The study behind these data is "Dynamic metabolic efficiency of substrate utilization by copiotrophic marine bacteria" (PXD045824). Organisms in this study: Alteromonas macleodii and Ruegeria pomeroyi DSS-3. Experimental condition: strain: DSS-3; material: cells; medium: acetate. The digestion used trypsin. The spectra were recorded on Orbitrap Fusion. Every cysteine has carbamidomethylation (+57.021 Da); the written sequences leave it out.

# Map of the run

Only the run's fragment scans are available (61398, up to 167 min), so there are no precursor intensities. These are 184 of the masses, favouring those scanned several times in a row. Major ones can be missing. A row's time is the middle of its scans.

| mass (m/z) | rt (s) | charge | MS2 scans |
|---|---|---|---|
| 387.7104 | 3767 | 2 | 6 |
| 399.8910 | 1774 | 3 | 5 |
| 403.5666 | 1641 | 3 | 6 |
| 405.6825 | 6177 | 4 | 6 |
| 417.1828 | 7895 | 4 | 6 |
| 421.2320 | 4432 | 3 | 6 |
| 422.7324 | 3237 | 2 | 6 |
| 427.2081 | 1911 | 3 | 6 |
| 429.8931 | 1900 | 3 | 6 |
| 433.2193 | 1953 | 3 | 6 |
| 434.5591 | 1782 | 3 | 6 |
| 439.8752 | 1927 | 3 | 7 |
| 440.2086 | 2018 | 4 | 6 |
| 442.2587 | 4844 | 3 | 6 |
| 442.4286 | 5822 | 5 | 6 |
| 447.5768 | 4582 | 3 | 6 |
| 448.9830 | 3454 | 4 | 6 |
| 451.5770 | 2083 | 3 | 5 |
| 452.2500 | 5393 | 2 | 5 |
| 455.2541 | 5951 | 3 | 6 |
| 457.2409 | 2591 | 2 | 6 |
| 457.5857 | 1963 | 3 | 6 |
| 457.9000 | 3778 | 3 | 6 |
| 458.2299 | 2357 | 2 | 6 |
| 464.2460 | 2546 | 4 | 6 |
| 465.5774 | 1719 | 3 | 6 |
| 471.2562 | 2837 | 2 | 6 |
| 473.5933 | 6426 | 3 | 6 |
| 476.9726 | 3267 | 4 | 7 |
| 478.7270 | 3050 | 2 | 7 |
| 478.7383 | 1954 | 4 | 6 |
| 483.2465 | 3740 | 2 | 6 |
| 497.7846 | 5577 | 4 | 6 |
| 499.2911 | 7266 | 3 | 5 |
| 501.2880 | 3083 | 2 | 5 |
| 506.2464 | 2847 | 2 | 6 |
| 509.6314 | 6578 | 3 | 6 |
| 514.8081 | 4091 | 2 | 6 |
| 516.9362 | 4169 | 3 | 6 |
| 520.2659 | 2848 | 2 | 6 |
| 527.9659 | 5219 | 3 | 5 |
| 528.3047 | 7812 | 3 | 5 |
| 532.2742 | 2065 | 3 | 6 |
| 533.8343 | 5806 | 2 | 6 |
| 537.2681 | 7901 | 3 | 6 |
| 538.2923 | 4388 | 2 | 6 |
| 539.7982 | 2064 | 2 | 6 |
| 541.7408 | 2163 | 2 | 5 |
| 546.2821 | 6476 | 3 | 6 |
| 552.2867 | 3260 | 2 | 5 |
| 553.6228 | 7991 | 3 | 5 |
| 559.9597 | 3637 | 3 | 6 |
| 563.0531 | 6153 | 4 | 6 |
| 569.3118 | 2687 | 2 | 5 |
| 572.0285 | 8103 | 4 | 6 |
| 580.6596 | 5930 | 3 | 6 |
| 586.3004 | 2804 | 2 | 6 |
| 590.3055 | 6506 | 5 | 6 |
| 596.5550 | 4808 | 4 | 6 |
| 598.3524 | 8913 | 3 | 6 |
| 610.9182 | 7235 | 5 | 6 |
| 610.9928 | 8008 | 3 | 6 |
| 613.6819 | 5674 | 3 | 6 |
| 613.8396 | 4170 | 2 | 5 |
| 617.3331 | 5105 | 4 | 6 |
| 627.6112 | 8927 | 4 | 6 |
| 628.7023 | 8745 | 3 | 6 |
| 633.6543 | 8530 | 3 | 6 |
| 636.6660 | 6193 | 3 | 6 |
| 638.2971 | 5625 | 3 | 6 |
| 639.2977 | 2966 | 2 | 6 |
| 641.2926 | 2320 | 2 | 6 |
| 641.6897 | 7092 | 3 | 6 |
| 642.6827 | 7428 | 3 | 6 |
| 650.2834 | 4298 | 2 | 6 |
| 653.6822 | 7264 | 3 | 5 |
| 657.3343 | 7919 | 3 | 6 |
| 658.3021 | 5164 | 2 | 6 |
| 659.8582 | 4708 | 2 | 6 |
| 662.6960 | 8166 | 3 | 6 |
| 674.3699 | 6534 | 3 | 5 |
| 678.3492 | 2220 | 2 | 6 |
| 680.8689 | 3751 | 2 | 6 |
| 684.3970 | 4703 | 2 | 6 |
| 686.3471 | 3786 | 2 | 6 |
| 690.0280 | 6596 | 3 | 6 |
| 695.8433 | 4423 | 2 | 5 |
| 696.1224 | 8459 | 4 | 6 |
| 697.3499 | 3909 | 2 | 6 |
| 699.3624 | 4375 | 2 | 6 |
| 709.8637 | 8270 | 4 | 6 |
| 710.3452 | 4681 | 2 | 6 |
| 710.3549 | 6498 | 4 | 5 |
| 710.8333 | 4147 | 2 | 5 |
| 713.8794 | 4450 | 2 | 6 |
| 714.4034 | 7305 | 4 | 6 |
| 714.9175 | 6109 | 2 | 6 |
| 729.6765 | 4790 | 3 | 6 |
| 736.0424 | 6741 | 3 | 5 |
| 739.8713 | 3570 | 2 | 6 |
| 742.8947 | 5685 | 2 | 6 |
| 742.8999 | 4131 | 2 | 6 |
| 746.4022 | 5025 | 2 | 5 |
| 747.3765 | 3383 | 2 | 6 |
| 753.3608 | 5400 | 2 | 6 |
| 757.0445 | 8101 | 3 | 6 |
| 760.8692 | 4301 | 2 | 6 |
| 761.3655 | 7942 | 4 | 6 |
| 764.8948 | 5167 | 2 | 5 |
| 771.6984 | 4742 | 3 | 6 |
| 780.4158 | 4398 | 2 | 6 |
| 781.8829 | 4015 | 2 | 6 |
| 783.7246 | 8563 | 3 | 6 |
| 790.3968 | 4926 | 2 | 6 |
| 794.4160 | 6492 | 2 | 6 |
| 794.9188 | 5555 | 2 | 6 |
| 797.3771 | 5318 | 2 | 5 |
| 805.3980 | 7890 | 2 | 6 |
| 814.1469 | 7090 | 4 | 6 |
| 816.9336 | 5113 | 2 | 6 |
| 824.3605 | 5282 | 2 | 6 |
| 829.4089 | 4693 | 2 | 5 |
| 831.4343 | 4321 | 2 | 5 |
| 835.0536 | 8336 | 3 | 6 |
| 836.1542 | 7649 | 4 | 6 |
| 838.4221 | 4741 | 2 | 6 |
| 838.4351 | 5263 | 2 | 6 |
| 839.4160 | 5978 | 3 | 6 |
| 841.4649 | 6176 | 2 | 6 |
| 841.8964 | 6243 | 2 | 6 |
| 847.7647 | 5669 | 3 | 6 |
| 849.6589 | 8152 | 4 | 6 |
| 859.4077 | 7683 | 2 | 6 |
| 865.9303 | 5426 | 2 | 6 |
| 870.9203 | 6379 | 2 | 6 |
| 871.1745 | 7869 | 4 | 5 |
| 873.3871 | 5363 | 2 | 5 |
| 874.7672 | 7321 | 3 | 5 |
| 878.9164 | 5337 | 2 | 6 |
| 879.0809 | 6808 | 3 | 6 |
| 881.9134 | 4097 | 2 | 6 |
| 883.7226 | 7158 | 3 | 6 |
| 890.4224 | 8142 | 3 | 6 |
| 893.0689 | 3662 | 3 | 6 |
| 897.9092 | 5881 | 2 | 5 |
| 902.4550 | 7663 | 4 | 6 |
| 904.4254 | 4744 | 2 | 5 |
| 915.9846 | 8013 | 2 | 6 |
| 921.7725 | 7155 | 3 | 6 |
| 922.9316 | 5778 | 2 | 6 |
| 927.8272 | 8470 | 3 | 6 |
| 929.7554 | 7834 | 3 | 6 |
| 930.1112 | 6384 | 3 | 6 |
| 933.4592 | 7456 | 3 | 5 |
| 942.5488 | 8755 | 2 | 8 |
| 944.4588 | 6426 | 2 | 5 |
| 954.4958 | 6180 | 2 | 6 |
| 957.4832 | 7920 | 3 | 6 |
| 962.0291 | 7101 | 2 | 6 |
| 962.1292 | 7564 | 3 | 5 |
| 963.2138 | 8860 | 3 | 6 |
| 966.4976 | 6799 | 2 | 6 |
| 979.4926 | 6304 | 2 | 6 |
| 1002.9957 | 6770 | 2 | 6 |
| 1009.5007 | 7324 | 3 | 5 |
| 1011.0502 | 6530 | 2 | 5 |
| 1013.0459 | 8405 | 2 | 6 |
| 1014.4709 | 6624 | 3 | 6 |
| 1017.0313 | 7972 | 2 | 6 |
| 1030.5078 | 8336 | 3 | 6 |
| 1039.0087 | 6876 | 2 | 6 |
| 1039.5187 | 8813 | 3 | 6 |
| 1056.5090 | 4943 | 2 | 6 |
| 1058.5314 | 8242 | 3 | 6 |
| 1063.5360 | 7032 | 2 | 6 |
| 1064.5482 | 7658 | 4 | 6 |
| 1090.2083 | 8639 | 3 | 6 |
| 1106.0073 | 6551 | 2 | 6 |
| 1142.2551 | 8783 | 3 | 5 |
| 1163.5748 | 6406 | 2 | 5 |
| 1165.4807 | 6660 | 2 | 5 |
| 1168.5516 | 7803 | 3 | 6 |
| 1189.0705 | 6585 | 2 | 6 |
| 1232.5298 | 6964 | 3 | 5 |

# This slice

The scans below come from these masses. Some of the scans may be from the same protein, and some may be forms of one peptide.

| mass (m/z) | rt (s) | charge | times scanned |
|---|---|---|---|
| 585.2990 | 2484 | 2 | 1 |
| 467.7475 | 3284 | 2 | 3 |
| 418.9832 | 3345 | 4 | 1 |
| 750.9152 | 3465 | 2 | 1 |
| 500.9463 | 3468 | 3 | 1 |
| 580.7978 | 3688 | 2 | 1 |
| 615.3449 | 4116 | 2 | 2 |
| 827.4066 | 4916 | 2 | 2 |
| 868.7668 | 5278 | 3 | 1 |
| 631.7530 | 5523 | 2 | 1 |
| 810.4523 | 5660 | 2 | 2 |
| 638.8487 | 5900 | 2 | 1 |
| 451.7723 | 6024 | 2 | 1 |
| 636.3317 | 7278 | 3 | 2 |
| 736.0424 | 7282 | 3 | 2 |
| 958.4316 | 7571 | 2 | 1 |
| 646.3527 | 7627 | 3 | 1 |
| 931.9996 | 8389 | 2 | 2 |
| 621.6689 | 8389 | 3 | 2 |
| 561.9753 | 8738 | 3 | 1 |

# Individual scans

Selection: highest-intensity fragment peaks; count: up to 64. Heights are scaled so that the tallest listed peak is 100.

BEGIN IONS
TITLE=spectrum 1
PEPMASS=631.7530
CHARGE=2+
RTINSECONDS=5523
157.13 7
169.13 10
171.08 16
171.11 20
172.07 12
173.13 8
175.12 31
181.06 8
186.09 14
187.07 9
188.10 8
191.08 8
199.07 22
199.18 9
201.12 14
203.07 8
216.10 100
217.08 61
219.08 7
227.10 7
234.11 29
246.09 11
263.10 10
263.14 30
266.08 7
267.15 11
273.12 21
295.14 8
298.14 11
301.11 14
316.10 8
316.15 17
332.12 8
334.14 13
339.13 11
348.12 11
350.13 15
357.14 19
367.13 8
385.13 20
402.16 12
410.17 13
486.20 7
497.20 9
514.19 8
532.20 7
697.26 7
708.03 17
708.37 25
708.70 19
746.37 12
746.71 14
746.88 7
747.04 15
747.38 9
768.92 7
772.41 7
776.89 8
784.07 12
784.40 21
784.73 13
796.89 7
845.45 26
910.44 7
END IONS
What each peak is: y2 +NT at 234.11 | b2 +TN at 216.10 | b3 +G at 273.12 | b4 +E at 402.16 | y2-NH3 at 217.08 | y3-NH3 at 348.12 | y6-NH3 at 697.26 | b2-NH3 at 199.07 | b4-NH3 at 385.13 | b5-NH3 at 532.20 | a2 at 188.10 | int. NGE at 301.11 | int. FDS-H2O at 332.12 | int. GEF at 334.14 | int. FDS at 350.13 | int. FFD at 410.17 | int. FFDS at 497.20
Possible identities:
1) TNGEFFDSMNT [high, 90%]

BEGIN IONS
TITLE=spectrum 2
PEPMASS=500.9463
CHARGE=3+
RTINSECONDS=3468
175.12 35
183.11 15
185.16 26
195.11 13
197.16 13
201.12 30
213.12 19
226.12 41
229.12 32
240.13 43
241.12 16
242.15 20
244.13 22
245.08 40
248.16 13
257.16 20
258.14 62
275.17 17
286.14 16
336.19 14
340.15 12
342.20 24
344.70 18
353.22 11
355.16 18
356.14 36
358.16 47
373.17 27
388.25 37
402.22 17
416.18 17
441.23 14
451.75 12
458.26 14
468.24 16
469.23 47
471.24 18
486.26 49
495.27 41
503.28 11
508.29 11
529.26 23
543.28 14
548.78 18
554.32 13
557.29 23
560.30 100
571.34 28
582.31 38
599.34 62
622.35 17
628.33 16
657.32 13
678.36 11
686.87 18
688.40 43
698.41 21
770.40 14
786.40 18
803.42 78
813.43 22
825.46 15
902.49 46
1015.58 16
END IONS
What each peak is: y2 +QK at 275.17 | y3 +L at 388.25 | y4 +D at 503.28 | y5 +G at 560.30 | y6 +K at 688.40 | y6++ at 344.70 | y7 +D at 803.42 | y7++ at 402.22 | y8 +V at 902.49 | y8++ at 451.75 | y9 +L at 1015.58 | y9++ at 508.29 | y11++ +DL at 622.35 | y12++ +E at 686.87 | b2 +KE at 258.14 | b3 +D at 373.17 | b4 +L at 486.26 | b5 +L at 599.34 | b6 +V at 698.41 | b7 +D at 813.43 | b10++ +KGD at 557.29 | y2-H2O at 257.16 | y5-NH3 at 543.28 | y6-NH3++ at 336.19 | y7-NH3 at 786.40 | y12-NH3++ at 678.36 | b2-H2O at 240.13 | b2-NH3 at 241.12 | b3-H2O at 355.16 | b3-NH3 at 356.14 | b4-H2O at 468.24 | b4-NH3 at 469.23 | b5-NH3 at 582.31 | b10-NH3++ at 548.78 | a4 at 458.26 | a5 at 571.34 | p-NH3+++ at 495.27 | int. DL-CO at 201.12 | int. DL at 229.12 | int. LQ at 242.15 | int. DK at 244.13 | int. ED at 245.08 | int. GDL at 286.14 | int. EDL-H2O at 340.15 | int. DLL at 342.20 | int. EDL at 358.16 | int. DKGD at 416.18 | int. EDLL at 471.24
Possible identities:
1) KEDLLVDKGDLQK [very high, 99%]

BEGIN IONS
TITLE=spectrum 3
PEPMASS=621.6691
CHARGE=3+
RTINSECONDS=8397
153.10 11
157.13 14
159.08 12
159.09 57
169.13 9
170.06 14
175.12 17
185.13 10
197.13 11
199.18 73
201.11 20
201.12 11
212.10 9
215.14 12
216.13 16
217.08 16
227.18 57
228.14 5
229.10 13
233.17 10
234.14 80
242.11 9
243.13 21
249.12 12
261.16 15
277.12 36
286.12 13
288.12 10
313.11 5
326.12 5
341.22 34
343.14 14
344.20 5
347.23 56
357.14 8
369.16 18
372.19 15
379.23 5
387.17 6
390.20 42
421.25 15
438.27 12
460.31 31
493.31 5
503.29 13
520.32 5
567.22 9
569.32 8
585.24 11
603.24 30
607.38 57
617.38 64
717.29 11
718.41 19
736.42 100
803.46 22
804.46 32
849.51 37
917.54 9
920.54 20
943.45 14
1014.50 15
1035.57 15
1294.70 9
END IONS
What each peak is: y2 +SK at 234.14 | y3 +L at 347.23 | y4 +L at 460.31 | y5 +F at 607.38 | y6 +E at 736.42 | y7 +I at 849.51 | y8 +A at 920.54 | y9 +D at 1035.57 | y12 +GTT at 1294.70 | b2 +IL at 227.18 | b3 +N at 341.22 | b4 +P at 438.27 | b5 +M at 569.32 | b9 at 943.45 | b10 +A at 1014.50 | y2-H2O at 216.13 | y6-H2O at 718.41 | a2 at 199.18 | int. AI-CO at 157.13 | int. GT at 159.08 | int. AI at 185.13 | int. PM-CO at 201.11 | int. LS at 201.12 | int. NP at 212.10 | int. IE-CO at 215.14 | int. TD at 217.08 | int. LN at 228.14 | int. PM at 229.10 | int. FL-CO at 233.17 | int. IE at 243.13 | int. EF-CO at 249.12 | int. FL at 261.16 | int. EF at 277.12 | int. PMG at 286.12 | int. TDA at 288.12 | int. NPM at 343.14 | int. IEF-H2O at 372.19 | int. PMGT at 387.17 | int. IEF at 390.20 | int. IEFL at 503.29 | int. PMGTTD at 603.24
Possible identities:
1) ILNPMGTTDAIEFLLSK [very high, 99%]

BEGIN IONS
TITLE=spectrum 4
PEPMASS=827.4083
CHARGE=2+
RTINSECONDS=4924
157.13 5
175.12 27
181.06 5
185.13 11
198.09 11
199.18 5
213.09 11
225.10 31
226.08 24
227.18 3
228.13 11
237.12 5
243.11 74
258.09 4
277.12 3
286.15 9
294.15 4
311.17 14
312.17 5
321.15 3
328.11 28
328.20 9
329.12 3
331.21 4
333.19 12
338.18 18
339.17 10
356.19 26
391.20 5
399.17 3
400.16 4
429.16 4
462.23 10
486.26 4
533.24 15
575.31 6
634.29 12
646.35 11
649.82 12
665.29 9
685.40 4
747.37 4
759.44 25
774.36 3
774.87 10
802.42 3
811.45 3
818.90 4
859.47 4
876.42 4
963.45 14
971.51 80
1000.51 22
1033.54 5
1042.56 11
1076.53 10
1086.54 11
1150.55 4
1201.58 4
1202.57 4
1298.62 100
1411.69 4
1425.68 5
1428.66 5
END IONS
What each peak is: y1 +R at 175.12 | y3 +TG at 333.19 | y4 +E at 462.23 | y5 +I at 575.31 | y6 +A at 646.35 | y7 +L at 759.44 | y9 +PD at 971.51 | y9++ at 486.26 | y10 +D at 1086.54 | y11 +D at 1201.58 | y12 +P at 1298.62 | y12++ at 649.82 | y13 +I at 1411.69 | b2 +QN at 243.11 | b3 +I at 356.19 | b2-H2O at 225.10 | b2-NH3 at 226.08 | b3-H2O at 338.18 | b3-NH3 at 339.17 | b6-H2O at 665.29 | a3 at 328.20 | p-NH3++ at 818.90 | int. LA-CO at 157.13 | int. LA at 185.13 | int. PD at 213.09 | int. PDD at 328.11
Possible identities:
1) QNIPDDPDLAIETGR [very high, 99%]
Another precursor seems to contribute: VQYWLSQGAQTTDR/2 at m/z 826.90, with b2 at 228.13 | b3 at 391.20 | y9 at 963.45 | y10 at 1076.53 | y12 at 1425.68

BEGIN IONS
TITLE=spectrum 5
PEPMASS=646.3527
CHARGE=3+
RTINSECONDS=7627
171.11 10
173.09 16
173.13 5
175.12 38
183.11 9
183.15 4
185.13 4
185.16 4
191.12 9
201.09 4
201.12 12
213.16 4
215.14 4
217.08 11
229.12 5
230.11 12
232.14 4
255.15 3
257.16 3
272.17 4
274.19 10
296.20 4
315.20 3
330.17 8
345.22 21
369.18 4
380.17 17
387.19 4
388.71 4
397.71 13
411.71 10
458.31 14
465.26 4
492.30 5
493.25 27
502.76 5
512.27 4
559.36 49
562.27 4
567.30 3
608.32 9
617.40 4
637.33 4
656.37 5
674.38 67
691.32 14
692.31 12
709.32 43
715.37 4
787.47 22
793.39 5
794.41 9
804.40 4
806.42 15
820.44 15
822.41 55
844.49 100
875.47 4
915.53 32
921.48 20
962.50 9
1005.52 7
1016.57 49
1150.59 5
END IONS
What each peak is: y1 +R at 175.12 | y2 +V at 274.19 | y3 +A at 345.22 | y4 +L at 458.31 | y5 +T at 559.36 | y6 +D at 674.38 | y7 +L at 787.47 | y8 +G at 844.49 | y9 +A at 915.53 | y10 +T at 1016.57 | b4 at 380.17 | b5 +I at 493.25 | b7 +SE at 709.32 | b8 +L at 822.41 | b8++ at 411.71 | b9 +V at 921.48 | b12 +TAG at 1150.59 | y2-NH3 at 257.16 | y6-H2O at 656.37 | b6-H2O at 562.27 | b7-H2O at 691.32 | b8-H2O at 804.40 | b10-H2O++ at 502.76 | a5 at 465.26 | int. GI at 171.11 | int. TA at 173.09 | int. IS-CO at 173.13 | int. IS-H2O at 183.11 | int. LA at 185.13 | int. LV-CO at 185.16 | int. IS at 201.12 | int. LV at 213.16 | int. TL at 215.14 | int. SE at 217.08 | int. LD at 229.12 | int. TAG at 230.11 | int. ISE at 330.17 | int. GISE at 387.19
Possible identities:
1) ANHGISELVTAGLDTLAVR [very high, 99%]

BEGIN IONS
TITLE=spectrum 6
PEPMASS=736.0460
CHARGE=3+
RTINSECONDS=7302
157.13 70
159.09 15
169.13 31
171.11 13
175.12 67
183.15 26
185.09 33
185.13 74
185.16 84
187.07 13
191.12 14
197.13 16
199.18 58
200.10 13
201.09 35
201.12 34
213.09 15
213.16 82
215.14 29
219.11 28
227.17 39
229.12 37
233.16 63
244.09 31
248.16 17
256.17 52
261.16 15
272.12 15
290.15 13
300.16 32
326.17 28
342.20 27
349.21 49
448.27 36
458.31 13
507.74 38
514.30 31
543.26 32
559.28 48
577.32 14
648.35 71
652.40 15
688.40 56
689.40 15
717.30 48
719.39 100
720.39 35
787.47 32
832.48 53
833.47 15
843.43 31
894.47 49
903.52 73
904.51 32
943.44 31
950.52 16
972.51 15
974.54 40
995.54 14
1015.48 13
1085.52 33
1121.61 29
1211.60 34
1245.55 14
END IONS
What each peak is: y2 +TK at 248.16 | y3 +T at 349.21 | y4 +V at 448.27 | y5 +E at 577.32 | y6 +A at 648.35 | y7 +A at 719.39 | y8 +I at 832.48 | y9 +A at 903.52 | y10 +A at 974.54 | y11 +F at 1121.61 | b2 +IV at 213.16 | b3 +E at 342.20 | b9 at 943.44 | b11 +AA at 1085.52 | a2 at 185.16 | int. AAI at 256.17 | int. AAE at 272.12 | int. AAF at 290.15 | int. VEA at 300.16
Possible identities:
1) IVEASAEDQAAFAAIAAEVTTK [very high, 99%]

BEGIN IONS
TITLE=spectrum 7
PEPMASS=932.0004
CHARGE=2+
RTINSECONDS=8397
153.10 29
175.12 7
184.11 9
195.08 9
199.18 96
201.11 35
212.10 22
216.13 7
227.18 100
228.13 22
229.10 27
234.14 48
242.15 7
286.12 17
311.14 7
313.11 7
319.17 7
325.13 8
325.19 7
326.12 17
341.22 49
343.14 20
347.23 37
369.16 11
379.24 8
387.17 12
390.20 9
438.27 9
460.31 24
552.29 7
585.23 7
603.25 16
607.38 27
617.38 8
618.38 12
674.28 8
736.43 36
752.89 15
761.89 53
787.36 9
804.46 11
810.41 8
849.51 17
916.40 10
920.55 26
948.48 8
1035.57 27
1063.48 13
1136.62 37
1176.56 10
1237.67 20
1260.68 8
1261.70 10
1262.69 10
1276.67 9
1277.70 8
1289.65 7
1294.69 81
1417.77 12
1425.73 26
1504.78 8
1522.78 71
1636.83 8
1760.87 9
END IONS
The same neutral mass as scan 3, in a different charge state and at about the same time. Shared peaks include that scan's y3, y4, y5, y6, y7, y8, y9 and y12.
What each peak is: y2 +SK at 234.14 | y3 +L at 347.23 | y4 +L at 460.31 | y5 +F at 607.38 | y6 +E at 736.43 | y7 +I at 849.51 | y8 +A at 920.55 | y9 +D at 1035.57 | y10 +T at 1136.62 | y11 +T at 1237.67 | y12 +G at 1294.69 | y13 +M at 1425.73 | y14 +P at 1522.78 | y14++ at 761.89 | y15 +N at 1636.83 | b2 +IL at 227.18 | b3 +N at 341.22 | b4 +P at 438.27 | y2-H2O at 216.13 | y12-H2O at 1276.67 | y14-H2O at 1504.78 | y14-H2O++ at 752.89 | b5-NH3 at 552.29 | b8-H2O at 810.41 | a2 at 199.18 | int. NP-CO at 184.11 | int. PM-CO at 201.11 | int. NP at 212.10 | int. LN at 228.13 | int. PM at 229.10 | int. PMG at 286.12 | int. LNP at 325.19 | int. NPM at 343.14 | int. PMGT at 387.17 | int. IEF at 390.20 | int. PMGTTD at 603.25
Possible identities:
1) ILNPMGTTDAIEFLLSK [very high, 99%]

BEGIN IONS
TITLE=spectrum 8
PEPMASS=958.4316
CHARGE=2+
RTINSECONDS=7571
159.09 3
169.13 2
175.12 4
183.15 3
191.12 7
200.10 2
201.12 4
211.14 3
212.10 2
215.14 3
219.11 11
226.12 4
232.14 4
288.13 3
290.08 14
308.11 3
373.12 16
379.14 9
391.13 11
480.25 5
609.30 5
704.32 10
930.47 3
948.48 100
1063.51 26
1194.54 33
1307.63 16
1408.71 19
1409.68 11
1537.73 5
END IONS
What each peak is: y1 +R at 175.12 | y2 +G at 232.14 | y4 +TF at 480.25 | y5 +E at 609.30 | y8 +PLE at 948.48 | y9 +D at 1063.51 | y10 +M at 1194.54 | y11 +L at 1307.63 | y12 +T at 1408.71 | y13 +E at 1537.73 | b2 +AF at 219.11 | b3 +C at 379.14 | y8-H2O at 930.47 | b6-H2O at 704.32 | a2 at 191.12 | int. PL-CO at 183.15 | int. PL at 211.14 | int. TL at 215.14 | int. CE at 290.08 | int. FC at 308.11 | int. CET-H2O at 373.12 | int. CET at 391.13
Possible identities:
1) AFCETLMDPLEETFGR [very high, 99%]

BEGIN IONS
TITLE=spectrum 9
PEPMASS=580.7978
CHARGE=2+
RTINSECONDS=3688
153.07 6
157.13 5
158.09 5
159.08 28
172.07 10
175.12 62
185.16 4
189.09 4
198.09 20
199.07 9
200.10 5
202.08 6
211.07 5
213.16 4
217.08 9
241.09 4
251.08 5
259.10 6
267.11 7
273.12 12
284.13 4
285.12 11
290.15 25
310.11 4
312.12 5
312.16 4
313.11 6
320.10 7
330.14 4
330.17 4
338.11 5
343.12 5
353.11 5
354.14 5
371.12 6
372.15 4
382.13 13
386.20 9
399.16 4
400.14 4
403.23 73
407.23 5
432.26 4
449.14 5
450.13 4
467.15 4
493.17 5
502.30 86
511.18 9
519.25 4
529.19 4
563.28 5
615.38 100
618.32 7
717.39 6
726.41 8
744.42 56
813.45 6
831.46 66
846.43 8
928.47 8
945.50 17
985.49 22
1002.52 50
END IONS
What each peak is: y1 +R at 175.12 | y2 +D at 290.15 | y3 +L at 403.23 | y4 +V at 502.30 | y5 +L at 615.38 | y6 +E at 744.42 | y7 +S at 831.46 | y8 +N at 945.50 | y9 +G at 1002.52 | b2 +GT at 159.08 | b4 +GN at 330.14 | y1-NH3 at 158.09 | y2-NH3 at 273.12 | y3-NH3 at 386.20 | y6-H2O at 726.41 | y7-H2O at 813.45 | y7-H2O++ at 407.23 | y8-NH3 at 928.47 | y9-NH3 at 985.49 | b3-H2O at 198.09 | b4-NH3 at 313.11 | b5-H2O at 399.16 | b5-NH3 at 400.14 | b6-NH3 at 529.19 | int. GN at 172.07 | int. LV-CO at 185.16 | int. SE-CO at 189.09 | int. SE-H2O at 199.07 | int. NS at 202.08 | int. LV at 213.16 | int. SE at 217.08 | int. GNS-H2O at 241.09 | int. GNS at 259.10 | int. SEL at 330.17
Possible identities:
1) GTGNSELVLDR [low, 50%]
2) GTGNSEIVLDR [low, 50%]
The I/L forms fit the peaks equally well.

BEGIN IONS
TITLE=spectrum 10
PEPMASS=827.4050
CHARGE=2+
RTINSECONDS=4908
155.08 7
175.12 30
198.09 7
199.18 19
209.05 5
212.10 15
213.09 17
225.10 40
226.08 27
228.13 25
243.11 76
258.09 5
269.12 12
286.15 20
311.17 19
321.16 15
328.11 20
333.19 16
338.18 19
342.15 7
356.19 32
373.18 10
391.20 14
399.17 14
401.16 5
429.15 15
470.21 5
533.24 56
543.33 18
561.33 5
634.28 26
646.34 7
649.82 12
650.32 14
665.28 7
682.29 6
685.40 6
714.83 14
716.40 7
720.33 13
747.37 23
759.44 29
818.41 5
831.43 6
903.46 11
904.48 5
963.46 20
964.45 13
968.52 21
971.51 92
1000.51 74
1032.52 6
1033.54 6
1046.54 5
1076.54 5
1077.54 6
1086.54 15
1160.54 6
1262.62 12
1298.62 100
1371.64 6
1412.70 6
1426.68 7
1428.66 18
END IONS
The same precursor as scan 4 and at about the same time. Recurring here: scan 4's y1, y3, y6, y7, y9, y10, y12 and y12++.
What each peak is: y1 +R at 175.12 | y3 +TG at 333.19 | y6 +AIE at 646.34 | y7 +L at 759.44 | y9 +PD at 971.51 | y10 +D at 1086.54 | y12 +PD at 1298.62 | y12++ at 649.82 | b2 +QN at 243.11 | b3 +I at 356.19 | b2-H2O at 225.10 | b2-NH3 at 226.08 | b3-H2O at 338.18 | b6-H2O at 665.28 | p-H2O++ at 818.41 | int. PD at 213.09 | int. NI at 228.13 | int. PDD at 328.11 | y12++ M+1 at 650.32
Possible identities:
1) QNIPDDPDLAIETGR [very high, 99%]

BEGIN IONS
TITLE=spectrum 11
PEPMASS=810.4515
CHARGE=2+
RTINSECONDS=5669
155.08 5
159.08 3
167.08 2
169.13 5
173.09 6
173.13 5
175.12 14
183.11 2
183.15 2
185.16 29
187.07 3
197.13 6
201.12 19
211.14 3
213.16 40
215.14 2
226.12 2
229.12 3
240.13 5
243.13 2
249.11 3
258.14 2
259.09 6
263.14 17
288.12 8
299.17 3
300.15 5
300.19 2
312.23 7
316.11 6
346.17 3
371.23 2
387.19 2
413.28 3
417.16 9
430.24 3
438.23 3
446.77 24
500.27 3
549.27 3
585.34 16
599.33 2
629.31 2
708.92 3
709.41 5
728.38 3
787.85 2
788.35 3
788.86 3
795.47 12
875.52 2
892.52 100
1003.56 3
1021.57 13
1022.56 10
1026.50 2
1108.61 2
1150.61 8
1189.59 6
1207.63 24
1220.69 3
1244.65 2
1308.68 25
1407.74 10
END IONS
What each peak is: y1 +R at 175.12 | y5 at 585.34 | y7 +PL at 795.47 | y8 +P at 892.52 | y8++ at 446.77 | y9 +E at 1021.57 | y10 +E at 1150.61 | y11 +G at 1207.63 | y12 +T at 1308.68 | y13 +V at 1407.74 | b2 +LV at 213.16 | b3 +V at 312.23 | b4 +T at 413.28 | b6 +GE at 599.33 | b7 +E at 728.38 | y9-H2O at 1003.56 | a2 at 185.16 | int. TG at 159.08 | int. VT-CO at 173.13 | int. VT-H2O at 183.11 | int. PL-CO at 183.15 | int. GE at 187.07 | int. VT at 201.12 | int. PL at 211.14 | int. VTG-H2O at 240.13 | int. VTG at 258.14 | int. EE at 259.09 | int. TGE at 288.12 | int. VVT at 300.19 | int. GEE at 316.11 | int. VTGE at 387.19 | int. TGEE at 417.16
Possible identities:
1) LVVTGEEPPLPLAER [very high, 99%]

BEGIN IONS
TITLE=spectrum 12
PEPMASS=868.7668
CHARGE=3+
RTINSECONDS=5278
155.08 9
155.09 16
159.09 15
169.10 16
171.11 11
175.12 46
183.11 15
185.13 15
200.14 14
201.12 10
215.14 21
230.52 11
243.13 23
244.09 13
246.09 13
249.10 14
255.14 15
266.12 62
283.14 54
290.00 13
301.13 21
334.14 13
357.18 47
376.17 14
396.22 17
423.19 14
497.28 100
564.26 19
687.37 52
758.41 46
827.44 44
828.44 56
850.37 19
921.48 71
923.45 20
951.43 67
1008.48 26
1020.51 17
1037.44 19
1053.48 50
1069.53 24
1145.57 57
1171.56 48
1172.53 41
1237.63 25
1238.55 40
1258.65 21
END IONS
What each peak is: y1 +R at 175.12 | y6 at 687.37 | y7 +A at 758.41 | y8 +Y at 921.48 | y10 +SH at 1145.57 | y11 +L at 1258.65 | y15++ at 827.44 | b2 +HQ at 266.12 | b9 at 951.43 | b2-NH3 at 249.10 | b3-H2O at 376.17 | int. PGQ at 283.14 | int. PGQL at 396.22
Possible identities:
1) HQQGDNISAPGQLLSHYAPQSTVR [high, 90%]

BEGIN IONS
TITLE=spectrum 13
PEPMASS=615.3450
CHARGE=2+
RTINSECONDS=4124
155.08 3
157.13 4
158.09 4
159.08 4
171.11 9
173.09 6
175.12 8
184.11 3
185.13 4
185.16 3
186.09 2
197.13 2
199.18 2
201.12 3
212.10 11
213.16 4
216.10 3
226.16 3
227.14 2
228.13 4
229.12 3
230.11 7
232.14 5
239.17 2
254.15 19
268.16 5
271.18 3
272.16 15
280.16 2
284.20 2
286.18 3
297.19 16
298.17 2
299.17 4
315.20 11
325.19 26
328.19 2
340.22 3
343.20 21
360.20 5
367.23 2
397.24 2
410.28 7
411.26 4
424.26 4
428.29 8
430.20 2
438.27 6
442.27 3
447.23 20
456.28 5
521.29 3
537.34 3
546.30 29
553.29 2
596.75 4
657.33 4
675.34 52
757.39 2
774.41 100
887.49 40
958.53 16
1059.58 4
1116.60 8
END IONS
What each peak is: y1 +R at 175.12 | y2 +G at 232.14 | y3 +Q at 360.20 | y4 +S at 447.23 | y5 +V at 546.30 | y6 +E at 675.34 | y7 +V at 774.41 | y8 +I at 887.49 | y9 +A at 958.53 | y10 +T at 1059.58 | y11 +G at 1116.60 | b2 +LG at 171.11 | b3 +T at 272.16 | b4 +A at 343.20 | b5 +I at 456.28 | y1-NH3 at 158.09 | y4-NH3 at 430.20 | y6-H2O at 657.33 | y7-NH3 at 757.39 | y10-H2O++ at 521.29 | b3-H2O at 254.15 | b4-H2O at 325.19 | b5-H2O at 438.27 | b6-H2O at 537.34 | a4 at 315.20 | a5 at 428.29 | int. TA-H2O at 155.08 | int. AI-CO at 157.13 | int. GT at 159.08 | int. TA at 173.09 | int. AI at 185.13 | int. IV-CO at 185.16 | int. QG at 186.09 | int. VE-CO at 201.12 | int. GTA-H2O at 212.10 | int. IV at 213.16 | int. SQ at 216.10 | int. VE at 229.12 | int. GTA at 230.11 | int. TAI-H2O at 268.16 | int. AIV at 284.20 | int. TAI at 286.18 | int. VEV at 328.19
Possible identities:
1) LGTAIVEVSQGR [very high, 99%]

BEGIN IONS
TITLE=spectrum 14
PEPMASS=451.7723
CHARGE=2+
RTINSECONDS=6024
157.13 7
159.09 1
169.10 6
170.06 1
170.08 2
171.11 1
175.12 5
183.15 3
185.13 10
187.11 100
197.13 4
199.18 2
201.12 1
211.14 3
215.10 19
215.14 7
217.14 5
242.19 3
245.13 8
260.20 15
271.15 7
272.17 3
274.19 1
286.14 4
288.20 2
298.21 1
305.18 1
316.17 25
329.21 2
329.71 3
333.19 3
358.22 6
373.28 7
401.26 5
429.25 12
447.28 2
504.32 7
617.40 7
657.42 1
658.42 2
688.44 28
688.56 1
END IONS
What each peak is: y2 +LK at 260.20 | y3 +I at 373.28 | y4 +M at 504.32 | y5 +L at 617.40 | y6 +A at 688.44 | b2 +DV at 215.10 | b3 +A at 286.14 | y2-H2O at 242.19 | a2 at 187.11 | int. AL-CO at 157.13 | int. VA at 171.11 | int. AL at 185.13 | int. LM-CO at 217.14 | int. LM at 245.13 | int. ALM at 316.17 | int. LMI at 358.22 | int. ALMI at 429.25
Possible identities:
1) DVALMILK [very high, 99%]

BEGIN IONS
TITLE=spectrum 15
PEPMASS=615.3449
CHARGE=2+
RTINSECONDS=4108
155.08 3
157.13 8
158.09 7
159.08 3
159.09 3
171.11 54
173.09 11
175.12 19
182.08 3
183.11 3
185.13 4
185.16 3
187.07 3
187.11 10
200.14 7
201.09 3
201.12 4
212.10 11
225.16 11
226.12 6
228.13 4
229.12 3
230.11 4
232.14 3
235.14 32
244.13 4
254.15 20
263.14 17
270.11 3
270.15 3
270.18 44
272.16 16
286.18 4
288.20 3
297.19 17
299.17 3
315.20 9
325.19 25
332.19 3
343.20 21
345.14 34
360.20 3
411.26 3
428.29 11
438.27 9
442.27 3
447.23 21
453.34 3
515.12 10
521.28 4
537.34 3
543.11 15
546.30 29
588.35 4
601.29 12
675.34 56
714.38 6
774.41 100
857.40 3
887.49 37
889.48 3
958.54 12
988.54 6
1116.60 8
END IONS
Same precursor as scan 13 and at about the same time. The peaks in common include scan 13's y3, y4, y5, y6, y7, y8, y9 and y11.
What each peak is: y1 +R at 175.12 | y2 +G at 232.14 | y3 +Q at 360.20 | y4 +S at 447.23 | y5 +V at 546.30 | y6 +E at 675.34 | y7 +V at 774.41 | y8 +I at 887.49 | y9 +A at 958.54 | y11 +GT at 1116.60 | b2 +LG at 171.11 | b3 +T at 272.16 | b4 +A at 343.20 | y1-NH3 at 158.09 | y10-H2O++ at 521.28 | b3-H2O at 254.15 | b4-H2O at 325.19 | b5-H2O at 438.27 | b6-H2O at 537.34 | a4 at 315.20 | int. TA-H2O at 155.08 | int. AI-CO at 157.13 | int. GT at 159.08 | int. TA at 173.09 | int. AI at 185.13 | int. VS at 187.11 | int. VE-CO at 201.12 | int. GTA-H2O at 212.10 | int. VE at 229.12 | int. GTA at 230.11 | int. TAI at 286.18
Possible identities:
1) LGTAIVEVSQGR [very high, 99%]

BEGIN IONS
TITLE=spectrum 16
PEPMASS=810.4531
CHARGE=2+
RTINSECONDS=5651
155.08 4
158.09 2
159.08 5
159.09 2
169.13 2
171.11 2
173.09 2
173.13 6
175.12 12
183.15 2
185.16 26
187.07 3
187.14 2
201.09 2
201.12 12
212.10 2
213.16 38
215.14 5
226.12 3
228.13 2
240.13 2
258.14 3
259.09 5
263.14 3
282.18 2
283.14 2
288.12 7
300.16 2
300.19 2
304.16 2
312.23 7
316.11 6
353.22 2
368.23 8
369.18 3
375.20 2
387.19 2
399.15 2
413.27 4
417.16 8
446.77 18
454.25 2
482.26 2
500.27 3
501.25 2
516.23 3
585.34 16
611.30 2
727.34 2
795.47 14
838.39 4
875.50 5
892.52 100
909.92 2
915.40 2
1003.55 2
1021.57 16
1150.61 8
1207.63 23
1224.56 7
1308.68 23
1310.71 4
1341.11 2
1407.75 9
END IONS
Same precursor as scan 11 and at about the same time. Shared peaks include scan 11's y7, y8, y8++, y9, y10, y11, y12 and y13.
What each peak is: y1 +R at 175.12 | y2 +E at 304.16 | y3 +A at 375.20 | y5 +PL at 585.34 | y7 +PL at 795.47 | y8 +P at 892.52 | y8++ at 446.77 | y9 +E at 1021.57 | y10 +E at 1150.61 | y11 +G at 1207.63 | y12 +T at 1308.68 | y13 +V at 1407.75 | b2 +LV at 213.16 | b3 +V at 312.23 | b4 +T at 413.27 | y1-NH3 at 158.09 | y8-NH3 at 875.50 | y9-H2O at 1003.55 | a2 at 185.16 | int. TG at 159.08 | int. AE-CO at 173.09 | int. VT-CO at 173.13 | int. GE at 187.07 | int. AE at 201.09 | int. VT at 201.12 | int. VTG-H2O at 240.13 | int. VTG at 258.14 | int. EE at 259.09 | int. PLA at 282.18 | int. TGE at 288.12 | int. VVT at 300.19 | int. GEE at 316.11 | int. VTGE at 387.19 | int. TGEE at 417.16
Possible identities:
1) LVVTGEEPPLPLAER [very high, 99%]

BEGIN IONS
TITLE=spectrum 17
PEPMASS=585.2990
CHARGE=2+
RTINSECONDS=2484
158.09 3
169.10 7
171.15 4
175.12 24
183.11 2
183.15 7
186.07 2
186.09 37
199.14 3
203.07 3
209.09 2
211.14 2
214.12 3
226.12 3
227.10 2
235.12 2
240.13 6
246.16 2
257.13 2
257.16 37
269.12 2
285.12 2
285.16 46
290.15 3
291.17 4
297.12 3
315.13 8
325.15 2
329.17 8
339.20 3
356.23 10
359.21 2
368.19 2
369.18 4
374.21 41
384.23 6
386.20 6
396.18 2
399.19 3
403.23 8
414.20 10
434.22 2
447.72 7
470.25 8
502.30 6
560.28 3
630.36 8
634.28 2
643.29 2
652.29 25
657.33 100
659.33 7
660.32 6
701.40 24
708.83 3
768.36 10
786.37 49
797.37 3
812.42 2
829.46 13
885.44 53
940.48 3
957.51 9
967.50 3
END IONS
What each peak is: y1 +R at 175.12 | y2 +A at 246.16 | y4 +GA at 374.21 | y6 +AD at 560.28 | y7 +P at 657.33 | y7++ at 329.17 | y8 +E at 786.37 | y9 +V at 885.44 | b3 +GGA at 186.09 | b4 +V at 285.16 | b5 +V at 384.23 | y8-H2O at 768.36 | y9-H2O++ at 434.22 | a3 at 158.09 | a4 at 257.16 | a5 at 356.23 | int. PA at 169.10 | int. VV-CO at 171.15 | int. VV at 199.14 | int. EP-H2O at 209.09 | int. EP at 227.10 | int. ADGA at 315.13
Possible identities:
1) GGAVVEPADGAAR [very high, 99%]
Another precursor seems to contribute: VNQQAQVIDR/2 at m/z 585.81, with b2 at 214.12 | y2 at 290.15 | y3 at 403.23 | y4 at 502.30 | y5 at 630.36 | y6 at 701.40 | y7 at 829.46 | y8 at 957.51

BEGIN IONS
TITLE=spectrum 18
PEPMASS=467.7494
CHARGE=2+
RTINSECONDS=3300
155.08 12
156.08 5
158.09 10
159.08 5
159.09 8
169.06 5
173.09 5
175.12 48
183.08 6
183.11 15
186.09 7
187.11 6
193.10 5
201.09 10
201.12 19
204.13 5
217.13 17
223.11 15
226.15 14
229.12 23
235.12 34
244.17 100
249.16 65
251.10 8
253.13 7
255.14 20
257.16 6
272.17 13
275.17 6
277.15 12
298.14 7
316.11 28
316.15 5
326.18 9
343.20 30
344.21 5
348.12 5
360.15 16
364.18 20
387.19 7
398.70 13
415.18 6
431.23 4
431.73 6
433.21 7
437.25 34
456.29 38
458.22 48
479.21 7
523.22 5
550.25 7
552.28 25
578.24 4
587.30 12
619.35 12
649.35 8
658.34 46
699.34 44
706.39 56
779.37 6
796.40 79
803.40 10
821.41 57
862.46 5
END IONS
What each peak is: y1 +R at 175.12 | y2 +P at 272.17 | y3 +A at 343.20 | y4 +I at 456.29 | y5 +Y at 619.35 | y6 +S at 706.39 | y7 +D at 821.41 | b2 +ID at 229.12 | b3 +S at 316.15 | b4 +Y at 479.21 | y1-NH3 at 158.09 | y2-NH3 at 255.14 | y3-NH3 at 326.18 | y7-H2O at 803.40 | b3-H2O at 298.14 | a2 at 201.12
Possible identities:
1) IDSYIAPR [high, 90%]

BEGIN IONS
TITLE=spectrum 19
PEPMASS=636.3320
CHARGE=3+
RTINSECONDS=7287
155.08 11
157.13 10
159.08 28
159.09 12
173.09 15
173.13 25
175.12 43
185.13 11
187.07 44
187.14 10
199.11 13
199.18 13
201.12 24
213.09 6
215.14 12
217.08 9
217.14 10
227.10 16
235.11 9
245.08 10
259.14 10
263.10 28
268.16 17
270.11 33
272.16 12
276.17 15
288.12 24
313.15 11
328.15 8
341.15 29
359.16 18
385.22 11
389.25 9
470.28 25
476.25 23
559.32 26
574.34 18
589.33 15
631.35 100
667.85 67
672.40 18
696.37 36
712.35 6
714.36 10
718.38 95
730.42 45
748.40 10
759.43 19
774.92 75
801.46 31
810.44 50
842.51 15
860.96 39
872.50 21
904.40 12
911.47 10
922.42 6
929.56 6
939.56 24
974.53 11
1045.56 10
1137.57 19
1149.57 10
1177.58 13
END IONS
What each peak is: none made
Possible identities: not identified
Part of the spectrum fits: SLAAYQLLASQGLLTAER/3 at m/z 635.69, with y1 at 175.12 | b2 at 201.12 | b3 at 272.16 | y4 at 476.25 | y5 at 589.33 | y7 at 759.43 | y9 at 974.53 | y10 at 1045.56

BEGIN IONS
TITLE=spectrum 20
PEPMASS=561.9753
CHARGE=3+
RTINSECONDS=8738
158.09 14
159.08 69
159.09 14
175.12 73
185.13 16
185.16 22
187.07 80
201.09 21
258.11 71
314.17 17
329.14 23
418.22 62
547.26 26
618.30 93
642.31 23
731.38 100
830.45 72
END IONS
What each peak is: y1 +R at 175.12 | y3 +GW at 418.22 | y4 +E at 547.26 | y5 +A at 618.30 | y6 +L at 731.38 | y7 +V at 830.45 | b2 +DA at 187.07 | b3 +A at 258.11 | b4 +A at 329.14 | b7 +LAE at 642.31 | y1-NH3 at 158.09 | a2 at 159.08 | int. AL at 185.13 | int. AE at 201.09 | int. LAE at 314.17 | Imm-W at 159.09
Possible identities:
1) DAAALAELVVLAEGWR [very high, 99%]

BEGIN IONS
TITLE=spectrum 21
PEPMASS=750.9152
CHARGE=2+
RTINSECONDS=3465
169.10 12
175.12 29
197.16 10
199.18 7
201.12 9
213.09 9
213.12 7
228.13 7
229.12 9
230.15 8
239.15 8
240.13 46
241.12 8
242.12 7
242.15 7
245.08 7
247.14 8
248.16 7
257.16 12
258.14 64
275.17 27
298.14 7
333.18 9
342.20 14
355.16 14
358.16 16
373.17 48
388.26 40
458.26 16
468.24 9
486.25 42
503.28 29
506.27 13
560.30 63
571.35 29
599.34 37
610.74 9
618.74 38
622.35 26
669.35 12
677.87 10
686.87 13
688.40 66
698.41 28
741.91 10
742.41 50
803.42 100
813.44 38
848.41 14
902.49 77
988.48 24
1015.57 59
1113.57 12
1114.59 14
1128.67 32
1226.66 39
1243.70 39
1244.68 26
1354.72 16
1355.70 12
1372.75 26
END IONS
The same neutral mass as scan 2, at another charge and at about the same time. Shared peaks include that scan's y4, y5, y6, y7, y8, y9, y11++ and y12++.
What each peak is: y2 +QK at 275.17 | y3 +L at 388.26 | y4 +D at 503.28 | y5 +G at 560.30 | y6 +K at 688.40 | y7 +D at 803.42 | y8 +V at 902.49 | y9 +L at 1015.57 | y10 +L at 1128.67 | y11 +D at 1243.70 | y11++ at 622.35 | y12 +E at 1372.75 | y12++ at 686.87 | b2 +KE at 258.14 | b3 +D at 373.17 | b4 +L at 486.25 | b5 +L at 599.34 | b6 +V at 698.41 | b7 +D at 813.44 | b10 +KGD at 1113.57 | b11 +L at 1226.66 | b12 +Q at 1354.72 | b12++ at 677.87 | y2-H2O at 257.16 | y12-NH3 at 1355.70 | b2-H2O at 240.13 | b2-NH3 at 241.12 | b3-H2O at 355.16 | b4-H2O at 468.24 | b12-NH3++ at 669.35 | a2 at 230.15 | a4 at 458.26 | a5 at 571.35 | p-H2O++ at 741.91 | p-NH3++ at 742.41 | int. DL-CO at 201.12 | int. DL at 229.12 | int. LQ at 242.15 | int. ED at 245.08 | int. DLL at 342.20 | int. EDL at 358.16
Possible identities:
1) KEDLLVDKGDLQK [very high, 99%]

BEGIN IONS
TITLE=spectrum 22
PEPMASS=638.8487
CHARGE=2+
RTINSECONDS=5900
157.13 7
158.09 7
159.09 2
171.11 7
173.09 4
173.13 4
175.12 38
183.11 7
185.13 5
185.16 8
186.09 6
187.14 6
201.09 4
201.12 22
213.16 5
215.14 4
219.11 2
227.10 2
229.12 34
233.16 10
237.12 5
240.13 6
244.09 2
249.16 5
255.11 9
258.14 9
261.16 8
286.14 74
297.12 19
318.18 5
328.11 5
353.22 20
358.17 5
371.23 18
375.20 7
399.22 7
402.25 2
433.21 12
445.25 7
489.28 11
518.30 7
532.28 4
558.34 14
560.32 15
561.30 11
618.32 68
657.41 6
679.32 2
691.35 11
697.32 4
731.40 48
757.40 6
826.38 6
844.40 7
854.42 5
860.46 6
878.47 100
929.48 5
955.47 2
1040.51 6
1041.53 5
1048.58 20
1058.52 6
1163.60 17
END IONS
What each peak is: y1 +R at 175.12 | y3 +AE at 375.20 | y5 +SV at 561.30 | y6 +G at 618.32 | y7 +L at 731.40 | y8 +F at 878.47 | y10 +GI at 1048.58 | y11 +D at 1163.60 | b2 +ID at 229.12 | b3 +G at 286.14 | b4 +I at 399.22 | y1-NH3 at 158.09 | y3-NH3 at 358.17 | y8-H2O at 860.46 | a2 at 201.12 | a3 at 258.14 | a4 at 371.23 | int. GI at 171.11 | int. AE-CO at 173.09 | int. AE at 201.09 | int. IF-CO at 233.16 | int. IF at 261.16 | int. GIF at 318.18 | int. DGIF at 433.21
Possible identities:
1) IDGIFLGSVAER [very high, 99%]

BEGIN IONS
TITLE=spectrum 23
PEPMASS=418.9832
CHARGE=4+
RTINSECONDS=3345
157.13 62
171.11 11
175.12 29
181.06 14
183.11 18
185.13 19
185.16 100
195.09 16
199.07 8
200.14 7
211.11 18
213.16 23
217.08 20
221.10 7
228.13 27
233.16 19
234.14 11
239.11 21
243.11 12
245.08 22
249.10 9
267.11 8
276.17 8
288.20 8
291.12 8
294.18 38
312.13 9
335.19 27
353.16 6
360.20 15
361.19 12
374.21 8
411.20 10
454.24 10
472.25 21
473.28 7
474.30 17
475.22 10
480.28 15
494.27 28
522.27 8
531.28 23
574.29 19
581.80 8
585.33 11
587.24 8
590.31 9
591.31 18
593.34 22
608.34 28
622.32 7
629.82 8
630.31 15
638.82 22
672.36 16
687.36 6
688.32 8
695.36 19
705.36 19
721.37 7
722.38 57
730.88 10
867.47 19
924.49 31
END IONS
What each peak is: y2 +SK at 234.14 | y3 +T at 335.19 | y4 +H at 472.25 | y5 +I at 585.33 | y8 +PGQ at 867.47 | y9 +G at 924.49 | y10++ +H at 531.28 | y11++ +T at 581.80 | y12++ +N at 638.82 | y13++ +L at 695.36 | y14++ +A at 730.88 | b2 +LV at 213.16 | y10-H2O++ at 522.27 | y12-H2O++ at 629.82 | y12-NH3++ at 630.31 | a2 at 185.16 | int. NTH at 353.16
Possible identities:
1) LVALNTHGPGQIHTSK [very high, 99%]

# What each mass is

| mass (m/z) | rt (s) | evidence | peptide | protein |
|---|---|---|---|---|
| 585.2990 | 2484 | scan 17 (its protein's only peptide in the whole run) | GGAVVEPADGAAR | ABC transporter, permease protein (Q5LSI2) (rests on one peptide) |
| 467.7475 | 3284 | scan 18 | IDSYIAPR | Peptidase M15A C-terminal domain-containing protein (Q5LTX2) |
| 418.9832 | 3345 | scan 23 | LVALNTHGPGQIHTSK | TRAP dicarboxylate transporter, DctP subunit (Q5LTG0) |
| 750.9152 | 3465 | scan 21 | KEDLLVDKGDLQK | rho |
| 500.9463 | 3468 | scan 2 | KEDLLVDKGDLQK | rho |
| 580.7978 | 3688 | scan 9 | GTGNSELVLDR (I or L uncertain) | rho |
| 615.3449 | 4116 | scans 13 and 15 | LGTAIVEVSQGR | MOSC domain protein (Q5LL58) |
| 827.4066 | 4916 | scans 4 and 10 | QNIPDDPDLAIETGR | Peptidase M15A C-terminal domain-containing protein (Q5LTX2) |
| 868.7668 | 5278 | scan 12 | HQQGDNISAPGQLLSHYAPQSTVR | Threonylcarbamoyl-AMP synthase (Q5LX83) |
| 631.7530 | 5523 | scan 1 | TNGEFFDSMNT | rho |
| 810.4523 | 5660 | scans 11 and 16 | LVVTGEEPPLPLAER | Peptidase M15A C-terminal domain-containing protein (Q5LTX2) |
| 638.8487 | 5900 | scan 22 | IDGIFLGSVAER | MOSC domain protein (Q5LL58) |
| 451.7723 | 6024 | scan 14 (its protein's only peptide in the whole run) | DVALMILK | Transcriptional regulator, LuxR family (Q5LX68) (rests on one peptide) |
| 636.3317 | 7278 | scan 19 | not assigned | - |
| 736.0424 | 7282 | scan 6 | IVEASAEDQAAFAAIAAEVTTK | TRAP dicarboxylate transporter, DctP subunit (Q5LTG0) |
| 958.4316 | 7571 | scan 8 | AFCETLMDPLEETFGR | Peptidase M15A C-terminal domain-containing protein (Q5LTX2) |
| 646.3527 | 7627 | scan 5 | ANHGISELVTAGLDTLAVR | Threonylcarbamoyl-AMP synthase (Q5LX83) |
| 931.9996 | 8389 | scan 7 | ILNPMGTTDAIEFLLSK | rho |
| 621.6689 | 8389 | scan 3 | ILNPMGTTDAIEFLLSK | rho |
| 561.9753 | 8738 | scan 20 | DAAALAELVVLAEGWR | MOSC domain protein (Q5LL58) |

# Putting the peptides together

- Scans 1, 2, 3, 7, 9 and 21: 4 peptides of Transcription termination factor Rho (rho, Q5LLM8). These scans cover residues 342-352, 372-384, 391-407 and 413-423 of its 423 residues.
- Scans 4, 8, 10, 11, 16 and 18: 4 peptides of Peptidase M15A C-terminal domain-containing protein (SPO1288, Q5LTX2). These scans cover residues 39-69, 170-177 and 180-194 of its 210 residues.
- Scans 5 and 12: 2 peptides of Threonylcarbamoyl-AMP synthase (SPO0297, Q5LX83). These scans cover residues 104-122 and 215-238 of its 316 residues.
- Scans 6 and 23: 2 peptides of TRAP dicarboxylate transporter, DctP subunit (SPO1454, Q5LTG0). These scans cover residues 155-170 and 308-329 of its 355 residues.
- Scans 13, 15, 20 and 22: 3 peptides of MOSC domain protein (SPOA0169, Q5LL58). These scans cover residues 17-28, 119-130 and 201-216 of its 237 residues.